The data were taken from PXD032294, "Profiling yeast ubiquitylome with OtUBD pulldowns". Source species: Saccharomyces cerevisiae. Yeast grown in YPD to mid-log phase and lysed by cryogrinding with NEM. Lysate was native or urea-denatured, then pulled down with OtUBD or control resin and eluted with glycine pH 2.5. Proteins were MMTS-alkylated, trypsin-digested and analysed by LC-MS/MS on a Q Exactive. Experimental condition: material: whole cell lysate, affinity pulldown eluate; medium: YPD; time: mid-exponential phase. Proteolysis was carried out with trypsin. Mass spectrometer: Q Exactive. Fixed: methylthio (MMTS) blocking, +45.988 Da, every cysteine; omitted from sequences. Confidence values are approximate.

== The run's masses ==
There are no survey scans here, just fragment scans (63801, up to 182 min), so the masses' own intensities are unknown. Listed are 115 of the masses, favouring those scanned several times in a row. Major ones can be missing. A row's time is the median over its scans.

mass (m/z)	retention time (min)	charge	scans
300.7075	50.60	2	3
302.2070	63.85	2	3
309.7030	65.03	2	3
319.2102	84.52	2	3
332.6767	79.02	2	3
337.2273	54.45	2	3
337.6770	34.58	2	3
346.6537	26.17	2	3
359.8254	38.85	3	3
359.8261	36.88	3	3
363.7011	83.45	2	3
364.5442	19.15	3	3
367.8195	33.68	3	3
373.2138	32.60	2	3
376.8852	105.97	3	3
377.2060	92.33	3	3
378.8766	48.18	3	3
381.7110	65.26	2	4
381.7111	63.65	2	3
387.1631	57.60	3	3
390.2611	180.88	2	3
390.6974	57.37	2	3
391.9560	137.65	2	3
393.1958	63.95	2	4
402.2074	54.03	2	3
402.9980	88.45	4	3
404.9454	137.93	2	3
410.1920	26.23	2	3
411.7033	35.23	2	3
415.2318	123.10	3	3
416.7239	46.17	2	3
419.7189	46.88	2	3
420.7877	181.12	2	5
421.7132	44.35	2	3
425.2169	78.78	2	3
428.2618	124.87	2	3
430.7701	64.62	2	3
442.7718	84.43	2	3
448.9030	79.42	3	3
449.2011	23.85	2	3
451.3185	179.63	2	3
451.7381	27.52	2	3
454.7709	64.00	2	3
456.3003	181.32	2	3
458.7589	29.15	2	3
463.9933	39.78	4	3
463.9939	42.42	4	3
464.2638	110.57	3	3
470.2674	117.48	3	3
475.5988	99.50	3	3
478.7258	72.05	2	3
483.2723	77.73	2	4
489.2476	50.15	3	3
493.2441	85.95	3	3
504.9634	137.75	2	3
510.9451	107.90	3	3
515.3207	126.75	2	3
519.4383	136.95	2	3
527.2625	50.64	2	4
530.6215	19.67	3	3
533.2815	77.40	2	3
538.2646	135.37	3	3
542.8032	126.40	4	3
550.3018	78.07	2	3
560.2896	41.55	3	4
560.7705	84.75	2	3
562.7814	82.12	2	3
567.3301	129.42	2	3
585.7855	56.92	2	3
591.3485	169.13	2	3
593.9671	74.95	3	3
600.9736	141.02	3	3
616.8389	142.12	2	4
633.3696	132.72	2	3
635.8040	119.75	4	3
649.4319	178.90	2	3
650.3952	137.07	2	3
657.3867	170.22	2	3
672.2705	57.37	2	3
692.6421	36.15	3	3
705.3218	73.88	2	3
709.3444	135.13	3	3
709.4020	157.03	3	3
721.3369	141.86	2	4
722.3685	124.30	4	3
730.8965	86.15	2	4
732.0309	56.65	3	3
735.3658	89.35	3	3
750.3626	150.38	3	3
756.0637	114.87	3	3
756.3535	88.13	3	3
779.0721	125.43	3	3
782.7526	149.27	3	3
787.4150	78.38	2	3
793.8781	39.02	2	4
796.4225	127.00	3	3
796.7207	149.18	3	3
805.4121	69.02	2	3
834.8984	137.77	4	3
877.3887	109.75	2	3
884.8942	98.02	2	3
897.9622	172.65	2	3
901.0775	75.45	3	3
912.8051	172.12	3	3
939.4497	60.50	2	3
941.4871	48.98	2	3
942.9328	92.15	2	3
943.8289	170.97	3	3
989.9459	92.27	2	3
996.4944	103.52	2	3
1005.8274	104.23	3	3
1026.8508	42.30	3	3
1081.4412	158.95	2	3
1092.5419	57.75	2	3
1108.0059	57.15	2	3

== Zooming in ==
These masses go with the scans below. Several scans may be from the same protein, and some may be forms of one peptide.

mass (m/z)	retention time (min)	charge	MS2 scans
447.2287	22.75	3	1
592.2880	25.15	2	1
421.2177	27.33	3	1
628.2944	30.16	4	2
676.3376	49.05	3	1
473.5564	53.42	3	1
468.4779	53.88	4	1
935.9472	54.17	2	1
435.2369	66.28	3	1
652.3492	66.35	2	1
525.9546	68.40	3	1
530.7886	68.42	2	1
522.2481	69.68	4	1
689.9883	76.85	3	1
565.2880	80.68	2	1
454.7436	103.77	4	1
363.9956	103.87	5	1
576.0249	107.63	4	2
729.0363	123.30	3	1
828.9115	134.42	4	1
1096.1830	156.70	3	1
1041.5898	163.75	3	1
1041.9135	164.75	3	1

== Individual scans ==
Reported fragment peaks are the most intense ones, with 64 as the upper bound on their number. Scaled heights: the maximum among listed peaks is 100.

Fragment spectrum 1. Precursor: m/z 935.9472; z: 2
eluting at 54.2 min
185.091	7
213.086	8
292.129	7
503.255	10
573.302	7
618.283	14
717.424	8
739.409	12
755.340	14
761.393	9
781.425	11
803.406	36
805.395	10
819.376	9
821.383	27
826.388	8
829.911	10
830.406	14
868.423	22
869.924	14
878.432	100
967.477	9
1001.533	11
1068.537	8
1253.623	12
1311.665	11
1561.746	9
Peptide candidates:
#1 DPPSYKDTVLHDNNQK	confident, 99%
From: Arrestin-related trafficking adapter 3 (ALY2, P47029)
Fragment matches: [(185.091, "a2"), (213.086, "b2"), (292.129, "b3-H2O"), (503.255, "y4"), (573.302, "internal PPSYK"), (618.283, "y5"), (755.340, "y6"), (821.383, "y14-NH3²⁺"), (829.911, "y14²⁺"), (830.406, "y14²⁺+i"), (868.423, "y7"), (869.924, "y15-NH3²⁺"), (878.432, "y15²⁺"), (1068.537, "y9"), (1253.623, "b11"), (1311.665, "y11"), (1561.746, "y13")]

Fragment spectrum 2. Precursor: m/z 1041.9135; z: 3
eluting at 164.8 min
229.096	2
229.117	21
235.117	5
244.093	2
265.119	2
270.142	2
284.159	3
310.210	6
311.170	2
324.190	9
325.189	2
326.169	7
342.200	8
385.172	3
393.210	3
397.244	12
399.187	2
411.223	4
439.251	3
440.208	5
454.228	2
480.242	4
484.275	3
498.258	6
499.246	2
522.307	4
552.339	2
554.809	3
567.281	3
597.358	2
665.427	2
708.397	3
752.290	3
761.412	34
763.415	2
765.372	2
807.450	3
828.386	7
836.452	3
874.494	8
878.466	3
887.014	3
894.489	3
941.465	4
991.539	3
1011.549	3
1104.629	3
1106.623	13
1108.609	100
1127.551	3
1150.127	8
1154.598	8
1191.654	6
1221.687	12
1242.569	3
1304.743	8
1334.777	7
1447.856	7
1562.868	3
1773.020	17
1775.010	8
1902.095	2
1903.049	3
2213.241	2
Peptide candidates:
#1 EVLSSPVLSPN(+0.98)VQPLDILIPHLPSTSLTR	likely, 80%
#2 EVLSSPVLSPNVQ(+0.98)PLDILIPHLPSTSLTR	unlikely, 20%
Same sequence; the site is what is uncertain.
From: Arrestin-related trafficking adapter 3 (ALY2, P47029)
Fragment matches, assuming the first: [(229.117, "b2"), (235.117, "internal PH"), (284.159, "internal SPV"), (310.210, "internal PVL"), (324.190, "b3-H2O"), (326.169, "internal PLD"), (342.200, "b3"), (397.244, "internal SPVL"), (399.187, "internal SPN(+0.98)V"), (411.223, "b4-H2O"), (439.251, "internal PLDI"), (454.228, "internal QPLD"), (498.258, "b5-H2O"), (552.339, "internal PLDIL"), (554.809, "y10²⁺"), (761.412, "y7"), (807.450, "b8-H2O"), (874.494, "y8"), (887.014, "y16²⁺"), (894.489, "b9-H2O"), (991.539, "b10-H2O"), (1011.549, "y9"), (1106.623, "y20²⁺"), (1108.609, "y10"), (1150.127, "y21²⁺"), (1221.687, "y11"), (1304.743, "y24²⁺"), (1334.777, "y12"), (1447.856, "y13"), (1562.868, "y14"), (1773.020, "y16"), (1903.049, "b18")]

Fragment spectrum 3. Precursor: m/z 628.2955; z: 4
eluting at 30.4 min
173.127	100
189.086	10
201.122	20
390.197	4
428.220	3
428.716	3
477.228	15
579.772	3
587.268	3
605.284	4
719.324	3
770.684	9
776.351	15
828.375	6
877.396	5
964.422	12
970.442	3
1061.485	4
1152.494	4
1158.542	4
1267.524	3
Peptide candidates:
#1 SLSTPQREESKDSTSTGNQSNEK	confident, 99%
From: Arrestin-related trafficking adapter 3 (ALY2, P47029)
Fragment matches: [(173.127, "a2"), (189.086, "internal ST"), (201.122, "b2"), (390.197, "y3"), (477.228, "y4"), (587.268, "y5-H2O"), (605.284, "y5"), (719.324, "y6"), (770.684, "y21³⁺"), (776.351, "y7"), (877.396, "y8"), (964.422, "y9"), (1061.485, "y19²⁺"), (1152.494, "y11"), (1267.524, "y12")]

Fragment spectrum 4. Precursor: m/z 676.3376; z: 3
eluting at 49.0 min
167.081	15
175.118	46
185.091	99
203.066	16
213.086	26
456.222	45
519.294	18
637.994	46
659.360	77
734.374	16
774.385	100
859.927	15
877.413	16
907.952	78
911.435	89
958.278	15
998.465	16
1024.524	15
Compared with scan 1, this peptide measures about 156.11 Da heavier. The peaks in common include scan 1's b2. Moved by the same mass, divided by the ion's charge: scan 1's y4 to 659.360 (y5 here), y5 to 774.385 (y6 here), y6 to 911.435 (y7 here), y7 to 1024.524 (y8 here), y14²⁺ to 907.952 (y15²⁺ here).
Peptide candidates:
#1 DPPSYKDTVLHDNNQKR	probable, 90%
From: Arrestin-related trafficking adapter 3 (ALY2, P47029)
Fragment matches: [(175.118, "y1"), (185.091, "a2"), (213.086, "b2"), (456.222, "y7²⁺"), (637.994, "y16³⁺"), (659.360, "y5"), (734.374, "y12²⁺"), (774.385, "y6"), (907.952, "y15²⁺"), (911.435, "y7"), (1024.524, "y8")]

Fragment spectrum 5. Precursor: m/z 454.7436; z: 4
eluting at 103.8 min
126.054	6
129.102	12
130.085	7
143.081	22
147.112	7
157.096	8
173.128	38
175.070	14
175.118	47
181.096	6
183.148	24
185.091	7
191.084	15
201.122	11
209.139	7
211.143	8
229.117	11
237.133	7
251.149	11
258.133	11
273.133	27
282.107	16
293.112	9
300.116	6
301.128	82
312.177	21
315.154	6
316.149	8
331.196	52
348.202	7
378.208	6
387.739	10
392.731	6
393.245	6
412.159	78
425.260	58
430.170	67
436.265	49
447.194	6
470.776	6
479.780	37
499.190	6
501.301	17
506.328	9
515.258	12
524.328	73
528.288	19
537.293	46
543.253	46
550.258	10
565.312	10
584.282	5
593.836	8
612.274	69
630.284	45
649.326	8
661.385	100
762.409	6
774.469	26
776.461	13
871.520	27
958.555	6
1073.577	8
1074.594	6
Peptide candidates:
#1 HYEISIDSPIHVLHR	confident, 99%
From: Arrestin-related trafficking adapter 3 (ALY2, P47029)
Fragment matches: [(157.096, "internal SP-CO"), (173.128, "internal IS-CO"), (175.118, "y1"), (183.148, "internal PI-CO"), (185.091, "internal SP"), (201.122, "internal IS"), (209.139, "internal HV-CO"), (211.143, "internal PI"), (229.117, "internal ID"), (237.133, "internal HV"), (251.149, "internal IH"), (273.133, "a2"), (282.107, "internal DSP-H2O"), (293.112, "internal YE"), (300.116, "internal DSP"), (301.128, "b2"), (312.177, "y2"), (316.149, "internal SID"), (331.196, "y5²⁺"), (348.202, "internal PIH"), (387.739, "y6²⁺"), (412.159, "b3-H2O"), (425.260, "y3"), (430.170, "b3"), (436.265, "y7²⁺"), (470.776, "y8-H2O²⁺"), (479.780, "y8²⁺"), (515.258, "a4"), (524.328, "y4"), (528.288, "y9-H2O²⁺"), (537.293, "y9²⁺"), (543.253, "b4"), (593.836, "y10²⁺"), (612.274, "b5-H2O"), (630.284, "b5"), (661.385, "y5"), (774.469, "y6"), (871.520, "y7"), (958.555, "y8"), (1073.577, "y9")]

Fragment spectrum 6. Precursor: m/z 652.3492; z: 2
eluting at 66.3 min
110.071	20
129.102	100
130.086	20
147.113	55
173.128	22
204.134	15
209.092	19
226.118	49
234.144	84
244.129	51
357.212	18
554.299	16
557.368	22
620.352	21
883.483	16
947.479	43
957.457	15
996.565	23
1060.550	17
Peptide candidates:
#1 DKLNM(+15.99)EPLLSK	confident, 99%
From: Arrestin-related trafficking adapter 3 (ALY2, P47029)
Fragment matches: [(129.102, "y1-H2O"), (130.086, "y1-NH3"), (147.113, "y1"), (226.118, "b2-H2O"), (234.144, "y2"), (244.129, "b2"), (357.212, "b3"), (557.368, "y5"), (620.352, "p-CH4SO²⁺"), (883.483, "y8-CH4SO"), (947.479, "y8"), (957.457, "b8"), (996.565, "y9-CH4SO"), (1060.550, "y9")]

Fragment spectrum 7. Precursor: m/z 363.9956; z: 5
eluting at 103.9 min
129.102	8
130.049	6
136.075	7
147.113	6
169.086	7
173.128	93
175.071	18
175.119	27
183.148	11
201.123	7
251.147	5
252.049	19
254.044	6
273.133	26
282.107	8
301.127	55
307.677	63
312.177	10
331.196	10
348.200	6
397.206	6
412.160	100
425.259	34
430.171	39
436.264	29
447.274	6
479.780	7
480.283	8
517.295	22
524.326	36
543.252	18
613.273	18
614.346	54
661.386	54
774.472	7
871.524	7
Same neutral mass as scan 5, in a different charge state and at about the same time. Recurring here: scan 5's y3, y4, y5, y5²⁺, y6, y7, y7²⁺ and y8²⁺.
Peptide candidates:
#1 HYEISIDSPIHVLHR	confident, 99%
From: Arrestin-related trafficking adapter 3 (ALY2, P47029)
Fragment matches: [(136.075, "Imm-Y"), (173.128, "internal IS-CO"), (175.119, "y1"), (201.123, "internal IS"), (251.147, "internal IH"), (273.133, "a2"), (301.127, "b2"), (312.177, "y2"), (331.196, "y5²⁺"), (348.200, "internal PIH"), (412.160, "b3-H2O"), (425.259, "y3"), (430.171, "b3"), (436.264, "y7²⁺"), (479.780, "y8²⁺"), (480.283, "y8²⁺+i"), (524.326, "y4"), (543.252, "b4"), (661.386, "y5"), (774.472, "y6"), (871.524, "y7")]

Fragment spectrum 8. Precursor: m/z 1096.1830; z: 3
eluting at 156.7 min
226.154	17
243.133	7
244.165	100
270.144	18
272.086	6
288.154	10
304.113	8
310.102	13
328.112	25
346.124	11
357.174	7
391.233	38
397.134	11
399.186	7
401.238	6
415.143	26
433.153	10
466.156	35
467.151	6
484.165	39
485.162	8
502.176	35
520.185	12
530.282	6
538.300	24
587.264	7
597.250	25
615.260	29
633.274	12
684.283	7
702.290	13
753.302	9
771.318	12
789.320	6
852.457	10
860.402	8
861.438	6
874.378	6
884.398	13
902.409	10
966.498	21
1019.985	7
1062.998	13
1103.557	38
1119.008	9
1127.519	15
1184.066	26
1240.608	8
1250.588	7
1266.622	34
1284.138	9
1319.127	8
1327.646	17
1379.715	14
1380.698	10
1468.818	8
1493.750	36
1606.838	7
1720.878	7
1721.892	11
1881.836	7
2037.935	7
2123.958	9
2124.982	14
Peptide candidates:
#1 ETDSSISSILESSDDNINLYHNSNIFFPK	confident, 99%
From: Arrestin-related trafficking adapter 3 (ALY2, P47029)
Fragment matches: [(226.154, "y2-H2O"), (243.133, "internal LE"), (244.165, "y2"), (270.144, "internal SSI-H2O"), (288.154, "internal SSI"), (304.113, "internal TDS"), (328.112, "b3-H2O"), (346.124, "b3"), (391.233, "y3"), (401.238, "internal ISSI"), (415.143, "b4-H2O"), (433.153, "b4"), (502.176, "b5-H2O"), (520.185, "b5"), (538.300, "y4"), (615.260, "b6-H2O"), (633.274, "b6"), (702.290, "b7-H2O"), (789.320, "b8-H2O"), (852.457, "y7"), (902.409, "b9-H2O"), (966.498, "y8"), (1062.998, "y18²⁺"), (1103.557, "y9"), (1119.008, "y19-NH3²⁺"), (1127.519, "y19²⁺"), (1184.066, "y20²⁺"), (1240.608, "y21²⁺"), (1266.622, "y10"), (1284.138, "y22²⁺"), (1319.127, "y23-NH3²⁺"), (1327.646, "y23²⁺"), (1379.715, "y11"), (1493.750, "y12"), (1606.838, "y13"), (1720.878, "y14"), (1721.892, "y14+i"), (2037.935, "y17"), (2124.982, "y18")]

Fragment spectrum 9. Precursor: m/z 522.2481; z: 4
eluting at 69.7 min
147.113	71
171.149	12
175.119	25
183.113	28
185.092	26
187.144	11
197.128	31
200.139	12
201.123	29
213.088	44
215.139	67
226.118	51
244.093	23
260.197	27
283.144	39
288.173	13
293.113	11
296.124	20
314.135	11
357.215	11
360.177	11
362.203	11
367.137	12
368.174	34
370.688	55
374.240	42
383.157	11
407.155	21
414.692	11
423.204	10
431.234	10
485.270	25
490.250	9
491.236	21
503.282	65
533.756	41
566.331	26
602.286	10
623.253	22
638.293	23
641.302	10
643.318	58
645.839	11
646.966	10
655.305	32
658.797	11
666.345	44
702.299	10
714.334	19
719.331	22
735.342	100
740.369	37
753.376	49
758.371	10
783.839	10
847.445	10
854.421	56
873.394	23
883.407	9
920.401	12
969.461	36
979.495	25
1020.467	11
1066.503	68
Peptide candidates:
#1 FN(+0.98)NHQQLHPDTSYENIK	possible, 40%
#2 FNN(+0.98)HQQLHPDTSYENIK	unlikely, 35%
#3 FNNHQQ(+0.98)LHPDTSYENIK	unlikely, 5%
#4 FNNHQ(+0.98)QLHPDTSYENIK	unlikely, 5%
Same sequence; the site is what is uncertain.
From: Arrestin-related trafficking adapter 3 (ALY2, P47029)
Fragment matches, assuming the first: [(147.113, "y1"), (260.197, "y2"), (296.124, "internal PDT-H2O"), (314.135, "internal PDT"), (357.215, "y3-NH3"), (367.137, "internal N(+0.98)NH"), (374.240, "y3"), (407.155, "internal YEN"), (485.270, "y4-H2O"), (503.282, "y4"), (533.756, "y9²⁺"), (602.286, "y10²⁺"), (646.966, "y16³⁺"), (666.345, "y5"), (702.299, "b12-NH3²⁺"), (753.376, "y6"), (783.839, "b13-NH3²⁺"), (854.421, "y7"), (883.407, "b7"), (969.461, "y8"), (1020.467, "b8"), (1066.503, "y9")]

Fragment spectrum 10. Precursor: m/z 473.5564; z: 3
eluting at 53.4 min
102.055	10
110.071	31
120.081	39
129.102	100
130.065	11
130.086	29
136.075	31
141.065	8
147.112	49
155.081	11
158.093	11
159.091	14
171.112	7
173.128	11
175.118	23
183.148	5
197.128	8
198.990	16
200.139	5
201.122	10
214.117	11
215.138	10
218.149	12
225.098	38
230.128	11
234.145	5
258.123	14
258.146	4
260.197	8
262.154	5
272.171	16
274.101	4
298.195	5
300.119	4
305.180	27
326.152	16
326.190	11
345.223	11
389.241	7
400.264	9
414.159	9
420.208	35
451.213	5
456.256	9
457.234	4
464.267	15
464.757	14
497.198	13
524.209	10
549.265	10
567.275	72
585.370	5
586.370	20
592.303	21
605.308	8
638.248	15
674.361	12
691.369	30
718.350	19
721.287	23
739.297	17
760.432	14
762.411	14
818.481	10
Peptide candidates:
#1 SHPSDNTIFN(+0.98)SAK	confident, 99%
From: Arrestin-related trafficking adapter 3 (ALY2, P47029)
Fragment matches: [(110.071, "Imm-H"), (120.081, "Imm-F"), (129.102, "y1-H2O"), (130.086, "y1-NH3"), (147.112, "y1"), (200.139, "y2-H2O"), (201.122, "y2-NH3"), (218.149, "y2"), (225.098, "b2"), (274.101, "internal N(+0.98)SA"), (300.119, "internal PSD"), (305.180, "y3"), (414.159, "internal PSDN"), (420.208, "y4"), (524.209, "b5"), (567.275, "y5"), (638.248, "b6"), (721.287, "b7-H2O"), (739.297, "b7")]

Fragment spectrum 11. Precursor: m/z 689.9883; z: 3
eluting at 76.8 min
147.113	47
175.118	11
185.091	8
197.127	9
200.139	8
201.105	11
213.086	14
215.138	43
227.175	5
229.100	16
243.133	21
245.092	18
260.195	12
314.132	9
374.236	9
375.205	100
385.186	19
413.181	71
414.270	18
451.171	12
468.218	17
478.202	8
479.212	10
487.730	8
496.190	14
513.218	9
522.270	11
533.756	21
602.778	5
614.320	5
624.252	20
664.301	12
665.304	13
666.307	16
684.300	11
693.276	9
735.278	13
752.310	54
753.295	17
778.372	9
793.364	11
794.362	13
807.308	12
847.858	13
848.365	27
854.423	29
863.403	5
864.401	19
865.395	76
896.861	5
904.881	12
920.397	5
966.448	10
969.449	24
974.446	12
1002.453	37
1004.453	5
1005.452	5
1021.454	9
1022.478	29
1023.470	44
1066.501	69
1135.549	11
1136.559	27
Peptide candidates:
#1 FNNHQ(-17.03)QLHPDTSYENIK	unlikely, 35%
#2 FN(-17.03)NHQQLHPDTSYENIK	unlikely, 25%
#3 FNN(-17.03)HQQLHPDTSYENIK	unlikely, 10%
#4 FNNHQQ(-17.03)LHPDTSYENIK	unlikely, 5%
Same sequence; the site is what is uncertain.
From: Arrestin-related trafficking adapter 3 (ALY2, P47029), if the peptide is right
Fragment matches, assuming the first: [(147.113, "y1"), (185.091, "internal PD-CO"), (213.086, "internal PD"), (245.092, "b2-NH3"), (260.195, "y2"), (314.132, "internal PDT"), (374.236, "y3"), (496.190, "b4-NH3"), (513.218, "b4"), (533.756, "y9²⁺"), (624.252, "b5"), (693.276, "internal PDTSYE"), (735.278, "b6-NH3"), (752.310, "b6"), (778.372, "y13²⁺"), (847.858, "b14²⁺"), (848.365, "b7-NH3"), (854.423, "y7"), (865.395, "b7"), (904.881, "b15²⁺"), (969.449, "y8"), (1002.453, "b8"), (1066.501, "y9")]

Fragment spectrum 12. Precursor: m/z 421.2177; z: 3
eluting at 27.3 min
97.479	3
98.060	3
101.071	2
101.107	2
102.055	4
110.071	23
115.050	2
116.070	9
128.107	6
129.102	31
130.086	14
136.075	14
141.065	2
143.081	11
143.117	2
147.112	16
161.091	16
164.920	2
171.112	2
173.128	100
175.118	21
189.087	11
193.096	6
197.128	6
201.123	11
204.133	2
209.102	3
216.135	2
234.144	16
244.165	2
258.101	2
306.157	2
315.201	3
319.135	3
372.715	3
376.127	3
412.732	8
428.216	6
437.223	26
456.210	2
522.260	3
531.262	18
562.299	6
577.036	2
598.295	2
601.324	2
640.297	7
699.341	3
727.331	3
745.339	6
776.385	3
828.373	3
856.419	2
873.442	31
Peptide candidates:
#1 SLSTPQREESK	confident, 99%
From: Arrestin-related trafficking adapter 3 (ALY2, P47029)
Fragment matches: [(101.071, "Imm-Q"), (101.107, "Imm-K"), (102.055, "Imm-E"), (129.102, "y1-H2O"), (130.086, "y1-NH3"), (147.112, "y1"), (161.091, "internal ST-CO"), (173.128, "a2"), (189.087, "internal ST"), (201.123, "b2"), (216.135, "y2-H2O"), (234.144, "y2"), (428.216, "y7-H2O²⁺"), (437.223, "y7²⁺"), (522.260, "y9-H2O²⁺"), (531.262, "y9²⁺"), (727.331, "internal PQREES"), (776.385, "y6"), (856.419, "y7-NH3"), (873.442, "y7")]

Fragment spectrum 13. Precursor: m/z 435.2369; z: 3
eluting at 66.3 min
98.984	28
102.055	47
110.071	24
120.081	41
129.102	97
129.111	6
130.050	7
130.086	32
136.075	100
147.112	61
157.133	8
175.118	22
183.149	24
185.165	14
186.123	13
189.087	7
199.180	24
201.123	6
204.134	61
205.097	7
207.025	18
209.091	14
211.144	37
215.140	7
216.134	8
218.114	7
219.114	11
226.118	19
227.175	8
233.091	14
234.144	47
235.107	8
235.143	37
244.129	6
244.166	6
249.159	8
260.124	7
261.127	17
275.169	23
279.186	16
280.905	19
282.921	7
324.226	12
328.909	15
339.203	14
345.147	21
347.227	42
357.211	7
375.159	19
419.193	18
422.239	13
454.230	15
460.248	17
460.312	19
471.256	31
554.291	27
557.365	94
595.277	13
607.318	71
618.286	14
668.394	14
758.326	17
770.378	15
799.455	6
The same neutral mass as scan 6, at another charge and at about the same time. The peaks in common include scan 6's b2, b3, y1, y2 and y5.
Peptide candidates:
#1 DKLNM(+15.99)EPLLSK	confident, 99%
From: Arrestin-related trafficking adapter 3 (ALY2, P47029)
Fragment matches: [(102.055, "Imm-E"), (129.102, "y1-H2O"), (130.086, "y1-NH3"), (147.112, "y1"), (216.134, "a2"), (226.118, "b2-H2O"), (234.144, "y2"), (244.129, "b2"), (279.186, "y5²⁺"), (324.226, "internal PLL"), (339.203, "b3-H2O"), (347.227, "y3"), (357.211, "b3"), (454.230, "b4-NH3"), (460.312, "y4"), (471.256, "b4"), (554.291, "b5-CH4SO"), (557.365, "y5"), (618.286, "b5"), (668.394, "y6-H2O")]

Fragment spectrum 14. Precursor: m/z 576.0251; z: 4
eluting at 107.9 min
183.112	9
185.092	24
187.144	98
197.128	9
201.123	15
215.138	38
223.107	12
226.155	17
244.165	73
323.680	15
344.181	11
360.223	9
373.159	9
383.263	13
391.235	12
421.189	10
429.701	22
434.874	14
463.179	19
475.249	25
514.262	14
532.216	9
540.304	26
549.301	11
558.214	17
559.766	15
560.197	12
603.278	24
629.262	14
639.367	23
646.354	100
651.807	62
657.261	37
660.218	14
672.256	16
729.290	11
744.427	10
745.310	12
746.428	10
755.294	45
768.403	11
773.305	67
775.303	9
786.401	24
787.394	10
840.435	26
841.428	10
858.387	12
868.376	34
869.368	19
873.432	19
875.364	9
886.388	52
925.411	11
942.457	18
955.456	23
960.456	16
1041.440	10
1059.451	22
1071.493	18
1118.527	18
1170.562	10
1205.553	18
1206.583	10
Peptide candidates:
#1 LCSHANTLLPSYDGHPASFPK	confident, 99%
From: Arrestin-related trafficking adapter 3 (ALY2, P47029)
Fragment matches: [(185.092, "internal PS"), (187.144, "internal TL-CO"), (197.128, "internal TL-H2O"), (215.138, "internal TL"), (226.155, "y2-H2O"), (244.165, "y2"), (323.680, "y6²⁺"), (391.235, "y3"), (434.874, "y12³⁺"), (463.179, "internal PSYD"), (549.301, "y5"), (558.214, "b5"), (559.766, "y10²⁺"), (603.278, "y11²⁺"), (646.354, "y6"), (651.807, "y12²⁺"), (657.261, "internal PSYDGH"), (672.256, "b6"), (745.310, "a7"), (755.294, "b7-H2O"), (773.305, "b7"), (840.435, "y8"), (858.387, "a8"), (868.376, "b8-H2O"), (869.368, "b8-NH3"), (886.388, "b8"), (955.456, "y9"), (1118.527, "y10"), (1205.553, "y11")]

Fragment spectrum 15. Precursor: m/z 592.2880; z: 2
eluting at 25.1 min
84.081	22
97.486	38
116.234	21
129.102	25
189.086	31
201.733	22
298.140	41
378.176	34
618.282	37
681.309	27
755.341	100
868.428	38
Compared with scan 1, this peptide measures about 687.32 Da lighter. Recurring here: that scan's y5, y6 and y7.
Peptide candidates:
#1 DTVLHDNNQK	probable, 90%
From: Arrestin-related trafficking adapter 3 (ALY2, P47029)
Fragment matches: [(84.081, "Imm-K-NH3"), (129.102, "y1-H2O"), (189.086, "a2"), (298.140, "b3-H2O"), (378.176, "y6²⁺"), (618.282, "y5"), (681.309, "b6"), (755.341, "y6"), (868.428, "y7")]

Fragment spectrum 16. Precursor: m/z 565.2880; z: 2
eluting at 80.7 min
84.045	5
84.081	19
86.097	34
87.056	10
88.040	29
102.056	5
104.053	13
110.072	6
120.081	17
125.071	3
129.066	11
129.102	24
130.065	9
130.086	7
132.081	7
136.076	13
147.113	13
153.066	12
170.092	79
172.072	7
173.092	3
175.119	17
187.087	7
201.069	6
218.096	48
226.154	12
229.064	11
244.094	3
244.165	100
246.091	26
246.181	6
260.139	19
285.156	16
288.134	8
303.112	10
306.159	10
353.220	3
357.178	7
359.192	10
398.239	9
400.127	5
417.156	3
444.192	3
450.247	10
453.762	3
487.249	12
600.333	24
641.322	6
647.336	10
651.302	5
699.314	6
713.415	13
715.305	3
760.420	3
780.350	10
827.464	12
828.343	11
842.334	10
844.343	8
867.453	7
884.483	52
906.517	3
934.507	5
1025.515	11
Peptide candidates:
#1 NMGNLLQDPK	confident, 99%
From: Arrestin-related trafficking adapter 3 (ALY2, P47029)
Fragment matches: [(84.045, "Imm-Q-NH3"), (84.081, "Imm-K-NH3"), (86.097, "Imm-L/I"), (87.056, "a1"), (88.040, "Imm-D"), (104.053, "Imm-M"), (129.102, "y1-H2O"), (130.086, "y1-NH3"), (147.113, "y1"), (172.072, "internal GN"), (218.096, "a2"), (226.154, "y2-H2O"), (229.064, "b2-NH3"), (244.094, "internal QD"), (244.165, "y2"), (246.091, "b2"), (285.156, "internal GNL"), (303.112, "b3"), (357.178, "internal LQD"), (359.192, "y3"), (398.239, "internal GNLL"), (400.127, "b4-NH3"), (417.156, "b4"), (487.249, "y4"), (600.333, "y5"), (713.415, "y6"), (827.464, "y7"), (867.453, "y8-NH3"), (884.483, "y8")]

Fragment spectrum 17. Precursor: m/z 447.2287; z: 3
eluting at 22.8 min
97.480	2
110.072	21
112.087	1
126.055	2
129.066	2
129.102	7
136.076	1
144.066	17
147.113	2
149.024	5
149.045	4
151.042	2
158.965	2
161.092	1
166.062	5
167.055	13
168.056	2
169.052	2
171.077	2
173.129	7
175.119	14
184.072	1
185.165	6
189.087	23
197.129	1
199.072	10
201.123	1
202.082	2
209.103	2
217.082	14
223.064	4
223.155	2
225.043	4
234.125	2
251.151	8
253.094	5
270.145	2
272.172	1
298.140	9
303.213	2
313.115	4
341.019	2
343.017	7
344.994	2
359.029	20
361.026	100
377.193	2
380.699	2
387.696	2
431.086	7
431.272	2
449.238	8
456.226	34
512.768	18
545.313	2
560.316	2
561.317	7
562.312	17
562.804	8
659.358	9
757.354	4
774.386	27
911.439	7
Relative to scan 15, the neutral mass is about 156.10 Da heavier. Shifted by that mass, divided by the ion's charge: scan 15's y5 to 774.386 (y6 here), y6 to 911.439 (y7 here), y6²⁺ to 456.226 (y7²⁺ here).
Peptide candidates:
#1 DTVLHDNNQKR	confident, 99%
From: Arrestin-related trafficking adapter 3 (ALY2, P47029)
Fragment matches: [(110.072, "Imm-H"), (112.087, "Imm-R-NH3"), (173.129, "internal TV-CO"), (175.119, "y1"), (189.087, "a2"), (199.072, "b2-H2O"), (201.123, "internal TV"), (217.082, "b2"), (223.155, "internal LH-CO"), (251.151, "internal LH"), (253.094, "internal HD"), (298.140, "b3-H2O"), (303.213, "y2"), (387.696, "y6²⁺"), (431.272, "y3"), (456.226, "y7²⁺"), (512.768, "y8²⁺"), (545.313, "y4"), (659.358, "y5"), (757.354, "y6-NH3"), (774.386, "y6"), (911.439, "y7")]

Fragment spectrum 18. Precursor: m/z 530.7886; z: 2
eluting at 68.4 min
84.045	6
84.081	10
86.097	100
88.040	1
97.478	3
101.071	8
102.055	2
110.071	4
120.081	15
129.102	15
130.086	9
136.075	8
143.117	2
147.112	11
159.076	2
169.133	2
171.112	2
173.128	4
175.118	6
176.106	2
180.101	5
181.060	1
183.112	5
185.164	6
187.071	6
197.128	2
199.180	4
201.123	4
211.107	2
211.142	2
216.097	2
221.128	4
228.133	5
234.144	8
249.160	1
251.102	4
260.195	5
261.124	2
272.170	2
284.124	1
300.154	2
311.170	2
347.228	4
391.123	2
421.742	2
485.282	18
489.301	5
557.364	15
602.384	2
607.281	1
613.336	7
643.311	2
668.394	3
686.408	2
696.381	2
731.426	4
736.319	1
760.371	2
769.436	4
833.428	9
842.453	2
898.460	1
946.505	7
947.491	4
Relative to scan 6, the neutral mass is about 243.12 Da lighter. Recurring here: scan 6's y1, y2, y5 and y8.
Peptide candidates:
#1 LNM(+15.99)EPLLSK	confident, 99%
From: Arrestin-related trafficking adapter 3 (ALY2, P47029)
Fragment matches: [(84.045, "Imm-E-H2O"), (84.081, "Imm-K-NH3"), (86.097, "Imm-L/I"), (102.055, "Imm-E"), (129.102, "y1-H2O"), (130.086, "y1-NH3"), (147.112, "y1"), (173.128, "internal LS-CO"), (183.112, "internal LS-H2O"), (201.123, "internal LS"), (211.107, "b2-NH3"), (211.142, "internal PL"), (228.133, "b2"), (234.144, "y2"), (311.170, "b3-CH4SO"), (347.228, "y3"), (557.364, "y5"), (668.394, "y6-H2O"), (686.408, "y6"), (947.491, "y8")]

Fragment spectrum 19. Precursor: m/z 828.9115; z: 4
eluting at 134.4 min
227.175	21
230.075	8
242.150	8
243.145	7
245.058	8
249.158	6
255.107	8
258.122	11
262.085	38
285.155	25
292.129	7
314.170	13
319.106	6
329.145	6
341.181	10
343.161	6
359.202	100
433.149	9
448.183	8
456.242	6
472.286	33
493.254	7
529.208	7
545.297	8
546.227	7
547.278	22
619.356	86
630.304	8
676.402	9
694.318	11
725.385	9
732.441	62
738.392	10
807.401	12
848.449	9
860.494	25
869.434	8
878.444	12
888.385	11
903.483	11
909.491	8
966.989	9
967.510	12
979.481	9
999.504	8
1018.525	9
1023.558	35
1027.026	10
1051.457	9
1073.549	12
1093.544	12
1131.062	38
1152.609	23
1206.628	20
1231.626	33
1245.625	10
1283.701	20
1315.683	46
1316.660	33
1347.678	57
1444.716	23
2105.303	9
Peptide candidates:
#1 NM(+15.99)GNLLQDPKN(+0.98)GDLVNKEYEYQIFIPSR	likely, 80%
#2 NM(+15.99)GNLLQDPKNGDLVN(+0.98)KEYEYQIFIPSR	unlikely, 10%
From: Arrestin-related trafficking adapter 3 (ALY2, P47029)
Fragment matches, assuming the first: [(227.175, "internal LL"), (242.150, "internal LQ"), (243.145, "internal NK"), (245.058, "b2-NH3"), (255.107, "b3-CH4SO"), (262.085, "b2"), (285.155, "internal GNL"), (292.129, "internal YQ"), (319.106, "b3"), (341.181, "internal DPK"), (359.202, "y3"), (433.149, "b4"), (472.286, "y4"), (529.208, "b5-NH3"), (546.227, "b5"), (619.356, "y5"), (732.441, "y6"), (860.494, "y7"), (1023.558, "y8"), (1027.026, "y17-H2O²⁺"), (1093.544, "y18²⁺"), (1152.609, "y9"), (1315.683, "y10"), (1444.716, "y11")]

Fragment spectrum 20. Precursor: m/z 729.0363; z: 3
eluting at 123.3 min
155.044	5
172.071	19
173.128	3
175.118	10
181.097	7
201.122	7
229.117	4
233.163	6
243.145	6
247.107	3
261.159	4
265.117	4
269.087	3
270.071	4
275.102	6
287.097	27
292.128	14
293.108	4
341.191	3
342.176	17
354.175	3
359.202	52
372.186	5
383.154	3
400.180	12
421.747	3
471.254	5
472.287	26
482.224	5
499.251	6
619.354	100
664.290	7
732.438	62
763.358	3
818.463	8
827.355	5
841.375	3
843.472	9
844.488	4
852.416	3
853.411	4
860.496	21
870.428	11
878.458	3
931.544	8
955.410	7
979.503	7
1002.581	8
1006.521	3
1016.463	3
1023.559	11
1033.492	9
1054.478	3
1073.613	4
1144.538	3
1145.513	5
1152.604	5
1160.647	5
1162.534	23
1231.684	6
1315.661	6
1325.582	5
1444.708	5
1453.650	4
Peptide candidates:
#1 NGDLVNKEYEYQIFIPSR	confident, 99%
From: Arrestin-related trafficking adapter 3 (ALY2, P47029)
Fragment matches: [(155.044, "b2-NH3"), (172.071, "b2"), (175.118, "y1"), (201.122, "internal DL-CO"), (229.117, "internal DL"), (233.163, "internal IF-CO"), (243.145, "internal NK"), (261.159, "internal IF"), (269.087, "b3-H2O"), (270.071, "b3-NH3"), (287.097, "b3"), (292.128, "internal YQ"), (341.191, "y3-H2O"), (342.176, "y3-NH3"), (359.202, "y3"), (372.186, "a4"), (383.154, "b4-NH3"), (400.180, "b4"), (421.747, "y7-H2O²⁺"), (471.254, "a5"), (472.287, "y4"), (482.224, "b5-NH3"), (499.251, "b5"), (619.354, "y5"), (732.438, "y6"), (843.472, "y7-NH3"), (852.416, "b8-H2O"), (860.496, "y7"), (870.428, "b8"), (1016.463, "b9-NH3"), (1023.559, "y8"), (1033.492, "b9"), (1145.513, "b10-NH3"), (1152.604, "y9"), (1162.534, "b10"), (1315.661, "y10"), (1444.708, "y11"), (1453.650, "b12")]

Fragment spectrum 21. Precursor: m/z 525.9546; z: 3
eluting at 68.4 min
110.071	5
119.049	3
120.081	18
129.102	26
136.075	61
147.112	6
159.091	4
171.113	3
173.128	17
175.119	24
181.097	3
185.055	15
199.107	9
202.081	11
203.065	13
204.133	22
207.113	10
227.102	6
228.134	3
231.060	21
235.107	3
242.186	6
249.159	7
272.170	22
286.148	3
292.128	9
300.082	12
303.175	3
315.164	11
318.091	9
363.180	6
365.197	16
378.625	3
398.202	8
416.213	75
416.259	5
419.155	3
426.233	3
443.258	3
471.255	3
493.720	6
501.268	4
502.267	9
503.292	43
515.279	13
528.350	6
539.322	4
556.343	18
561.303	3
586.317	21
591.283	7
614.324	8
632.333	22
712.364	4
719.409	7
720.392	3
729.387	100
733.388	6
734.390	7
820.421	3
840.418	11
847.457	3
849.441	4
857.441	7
Peptide candidates:
#1 LKSNIYQPESLQR	confident, 99%
From: Arrestin-related trafficking adapter 3 (ALY2, P47029)
Fragment matches: [(136.075, "Imm-Y"), (175.119, "y1"), (199.107, "internal PE-CO"), (202.081, "internal SN"), (227.102, "internal PE"), (228.134, "internal NI"), (242.186, "b2"), (286.148, "y2-NH3"), (292.128, "internal YQ"), (303.175, "y2"), (315.164, "internal SNI"), (365.197, "y6²⁺"), (416.259, "y3"), (426.233, "b4-NH3"), (443.258, "b4"), (502.267, "internal IYQP"), (503.292, "y4"), (528.350, "a5"), (539.322, "b5-NH3"), (556.343, "b5"), (614.324, "y5-H2O"), (632.333, "y5"), (712.364, "y6-NH3"), (719.409, "b6"), (729.387, "y6"), (840.418, "y7-NH3"), (847.457, "b7"), (857.441, "y7")]

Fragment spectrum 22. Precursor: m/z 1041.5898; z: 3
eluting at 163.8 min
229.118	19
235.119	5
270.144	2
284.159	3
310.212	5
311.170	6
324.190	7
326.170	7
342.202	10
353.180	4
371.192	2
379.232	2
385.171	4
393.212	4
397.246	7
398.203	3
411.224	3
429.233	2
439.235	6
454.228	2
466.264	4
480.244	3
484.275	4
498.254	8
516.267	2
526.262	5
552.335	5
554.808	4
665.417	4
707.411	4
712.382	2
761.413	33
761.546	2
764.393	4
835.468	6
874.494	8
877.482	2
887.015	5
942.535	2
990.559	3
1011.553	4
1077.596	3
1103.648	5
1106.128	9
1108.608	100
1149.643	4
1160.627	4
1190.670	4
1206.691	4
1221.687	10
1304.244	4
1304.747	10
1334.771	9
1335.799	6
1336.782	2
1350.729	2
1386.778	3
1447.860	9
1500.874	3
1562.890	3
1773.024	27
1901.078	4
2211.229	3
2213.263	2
Peptide candidates:
#1 EVLSSPVLSPNVQPLDILIPHLPSTSLTR	confident, 99%
From: Arrestin-related trafficking adapter 3 (ALY2, P47029)
Fragment matches: [(229.118, "b2"), (235.119, "internal PH"), (284.159, "internal SPV"), (310.212, "internal PVL"), (311.170, "internal PNV"), (324.190, "b3-H2O"), (326.170, "internal PLD"), (342.202, "b3"), (371.192, "internal SSPV"), (397.246, "internal SPVL"), (398.203, "internal SPNV"), (411.224, "b4-H2O"), (429.233, "b4"), (454.228, "internal QPLD"), (498.254, "b5-H2O"), (516.267, "b5"), (552.335, "internal PLDIL"), (554.808, "y10²⁺"), (665.417, "internal PLDILI"), (712.382, "b7"), (761.413, "y7"), (874.494, "y8"), (887.015, "y16²⁺"), (942.535, "y17-NH3²⁺"), (1011.553, "y9"), (1106.128, "y20²⁺"), (1108.608, "y10"), (1149.643, "y21²⁺"), (1221.687, "y11"), (1304.244, "y24²⁺"), (1304.747, "y24²⁺+i"), (1334.771, "y12"), (1350.729, "b13"), (1447.860, "y13"), (1562.890, "y14"), (1773.024, "y16"), (1901.078, "y17"), (2211.229, "y20")]

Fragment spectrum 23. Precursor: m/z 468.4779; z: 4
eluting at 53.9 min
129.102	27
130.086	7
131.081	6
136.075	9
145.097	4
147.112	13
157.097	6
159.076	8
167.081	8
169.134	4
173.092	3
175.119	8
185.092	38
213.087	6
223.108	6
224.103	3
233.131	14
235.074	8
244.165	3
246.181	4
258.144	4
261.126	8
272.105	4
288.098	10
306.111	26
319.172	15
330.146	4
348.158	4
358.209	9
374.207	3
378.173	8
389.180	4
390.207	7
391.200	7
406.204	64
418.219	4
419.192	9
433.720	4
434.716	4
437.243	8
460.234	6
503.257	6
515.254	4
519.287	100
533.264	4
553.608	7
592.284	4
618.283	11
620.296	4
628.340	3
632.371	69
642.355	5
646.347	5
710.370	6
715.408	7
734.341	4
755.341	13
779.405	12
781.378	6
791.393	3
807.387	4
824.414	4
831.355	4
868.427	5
Same neutral mass as scan 1, at another charge and at about the same time. Recurring here: that scan's b2, y4, y5, y6 and y7.
Peptide candidates:
#1 DPPSYKDTVLHDNNQK	confident, 99%
From: Arrestin-related trafficking adapter 3 (ALY2, P47029)
Fragment matches: [(129.102, "y1-H2O"), (130.086, "y1-NH3"), (136.075, "Imm-Y"), (147.112, "y1"), (185.092, "a2"), (213.087, "b2"), (258.144, "y2-NH3"), (378.173, "y6²⁺"), (434.716, "y7²⁺"), (503.257, "y4"), (553.608, "y14³⁺"), (592.284, "y10²⁺"), (618.283, "y5"), (755.341, "y6"), (781.378, "y13²⁺"), (868.427, "y7")]

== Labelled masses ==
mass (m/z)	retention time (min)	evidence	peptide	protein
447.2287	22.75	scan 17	DTVLHDNNQKR	ALY2
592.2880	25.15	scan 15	DTVLHDNNQK	ALY2
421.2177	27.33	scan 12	SLSTPQREESK	ALY2
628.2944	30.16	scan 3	SLSTPQREESKDSTSTGNQSNEK	ALY2
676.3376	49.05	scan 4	DPPSYKDTVLHDNNQKR	ALY2
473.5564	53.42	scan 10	SHPSDNTIFN(+0.98)SAK	ALY2
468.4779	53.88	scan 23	DPPSYKDTVLHDNNQK	ALY2
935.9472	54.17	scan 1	DPPSYKDTVLHDNNQK	ALY2
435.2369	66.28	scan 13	DKLNM(+15.99)EPLLSK	ALY2
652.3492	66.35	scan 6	DKLNM(+15.99)EPLLSK	ALY2
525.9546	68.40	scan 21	LKSNIYQPESLQR	ALY2
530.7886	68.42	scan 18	LNM(+15.99)EPLLSK	ALY2
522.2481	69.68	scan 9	FN(+0.98)NHQQLHPDTSYENIK (site uncertain)	ALY2
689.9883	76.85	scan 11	FNNHQ(-17.03)QLHPDTSYENIK (only a guess)	ALY2, if the peptide is right
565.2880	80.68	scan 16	NMGNLLQDPK	ALY2
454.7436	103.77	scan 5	HYEISIDSPIHVLHR	ALY2
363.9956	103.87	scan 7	HYEISIDSPIHVLHR	ALY2
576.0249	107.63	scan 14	LCSHANTLLPSYDGHPASFPK	ALY2
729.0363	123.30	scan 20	NGDLVNKEYEYQIFIPSR	ALY2
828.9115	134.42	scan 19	NM(+15.99)GNLLQDPKN(+0.98)GDLVNKEYEYQIFIPSR (uncertain)	ALY2
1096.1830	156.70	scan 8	ETDSSISSILESSDDNINLYHNSNIFFPK	ALY2
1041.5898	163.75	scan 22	EVLSSPVLSPNVQPLDILIPHLPSTSLTR	ALY2
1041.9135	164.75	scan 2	EVLSSPVLSPN(+0.98)VQPLDILIPHLPSTSLTR (site uncertain)	ALY2

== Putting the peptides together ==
- Scans 1, 2, 3, 4, 5, 6, 7, 8, 9, 10, 12, 13, 14, 15, 16, 17, 18, 19, 20, 21, 22 and 23: 18 peptides of Arrestin-related trafficking adapter 3 (ALY2, P47029). These scans cover residues 448-492, 513-606, 617-642, 699-715, 774-796 and 902-912 of its 1046 residues. Scan 11 may belong here too.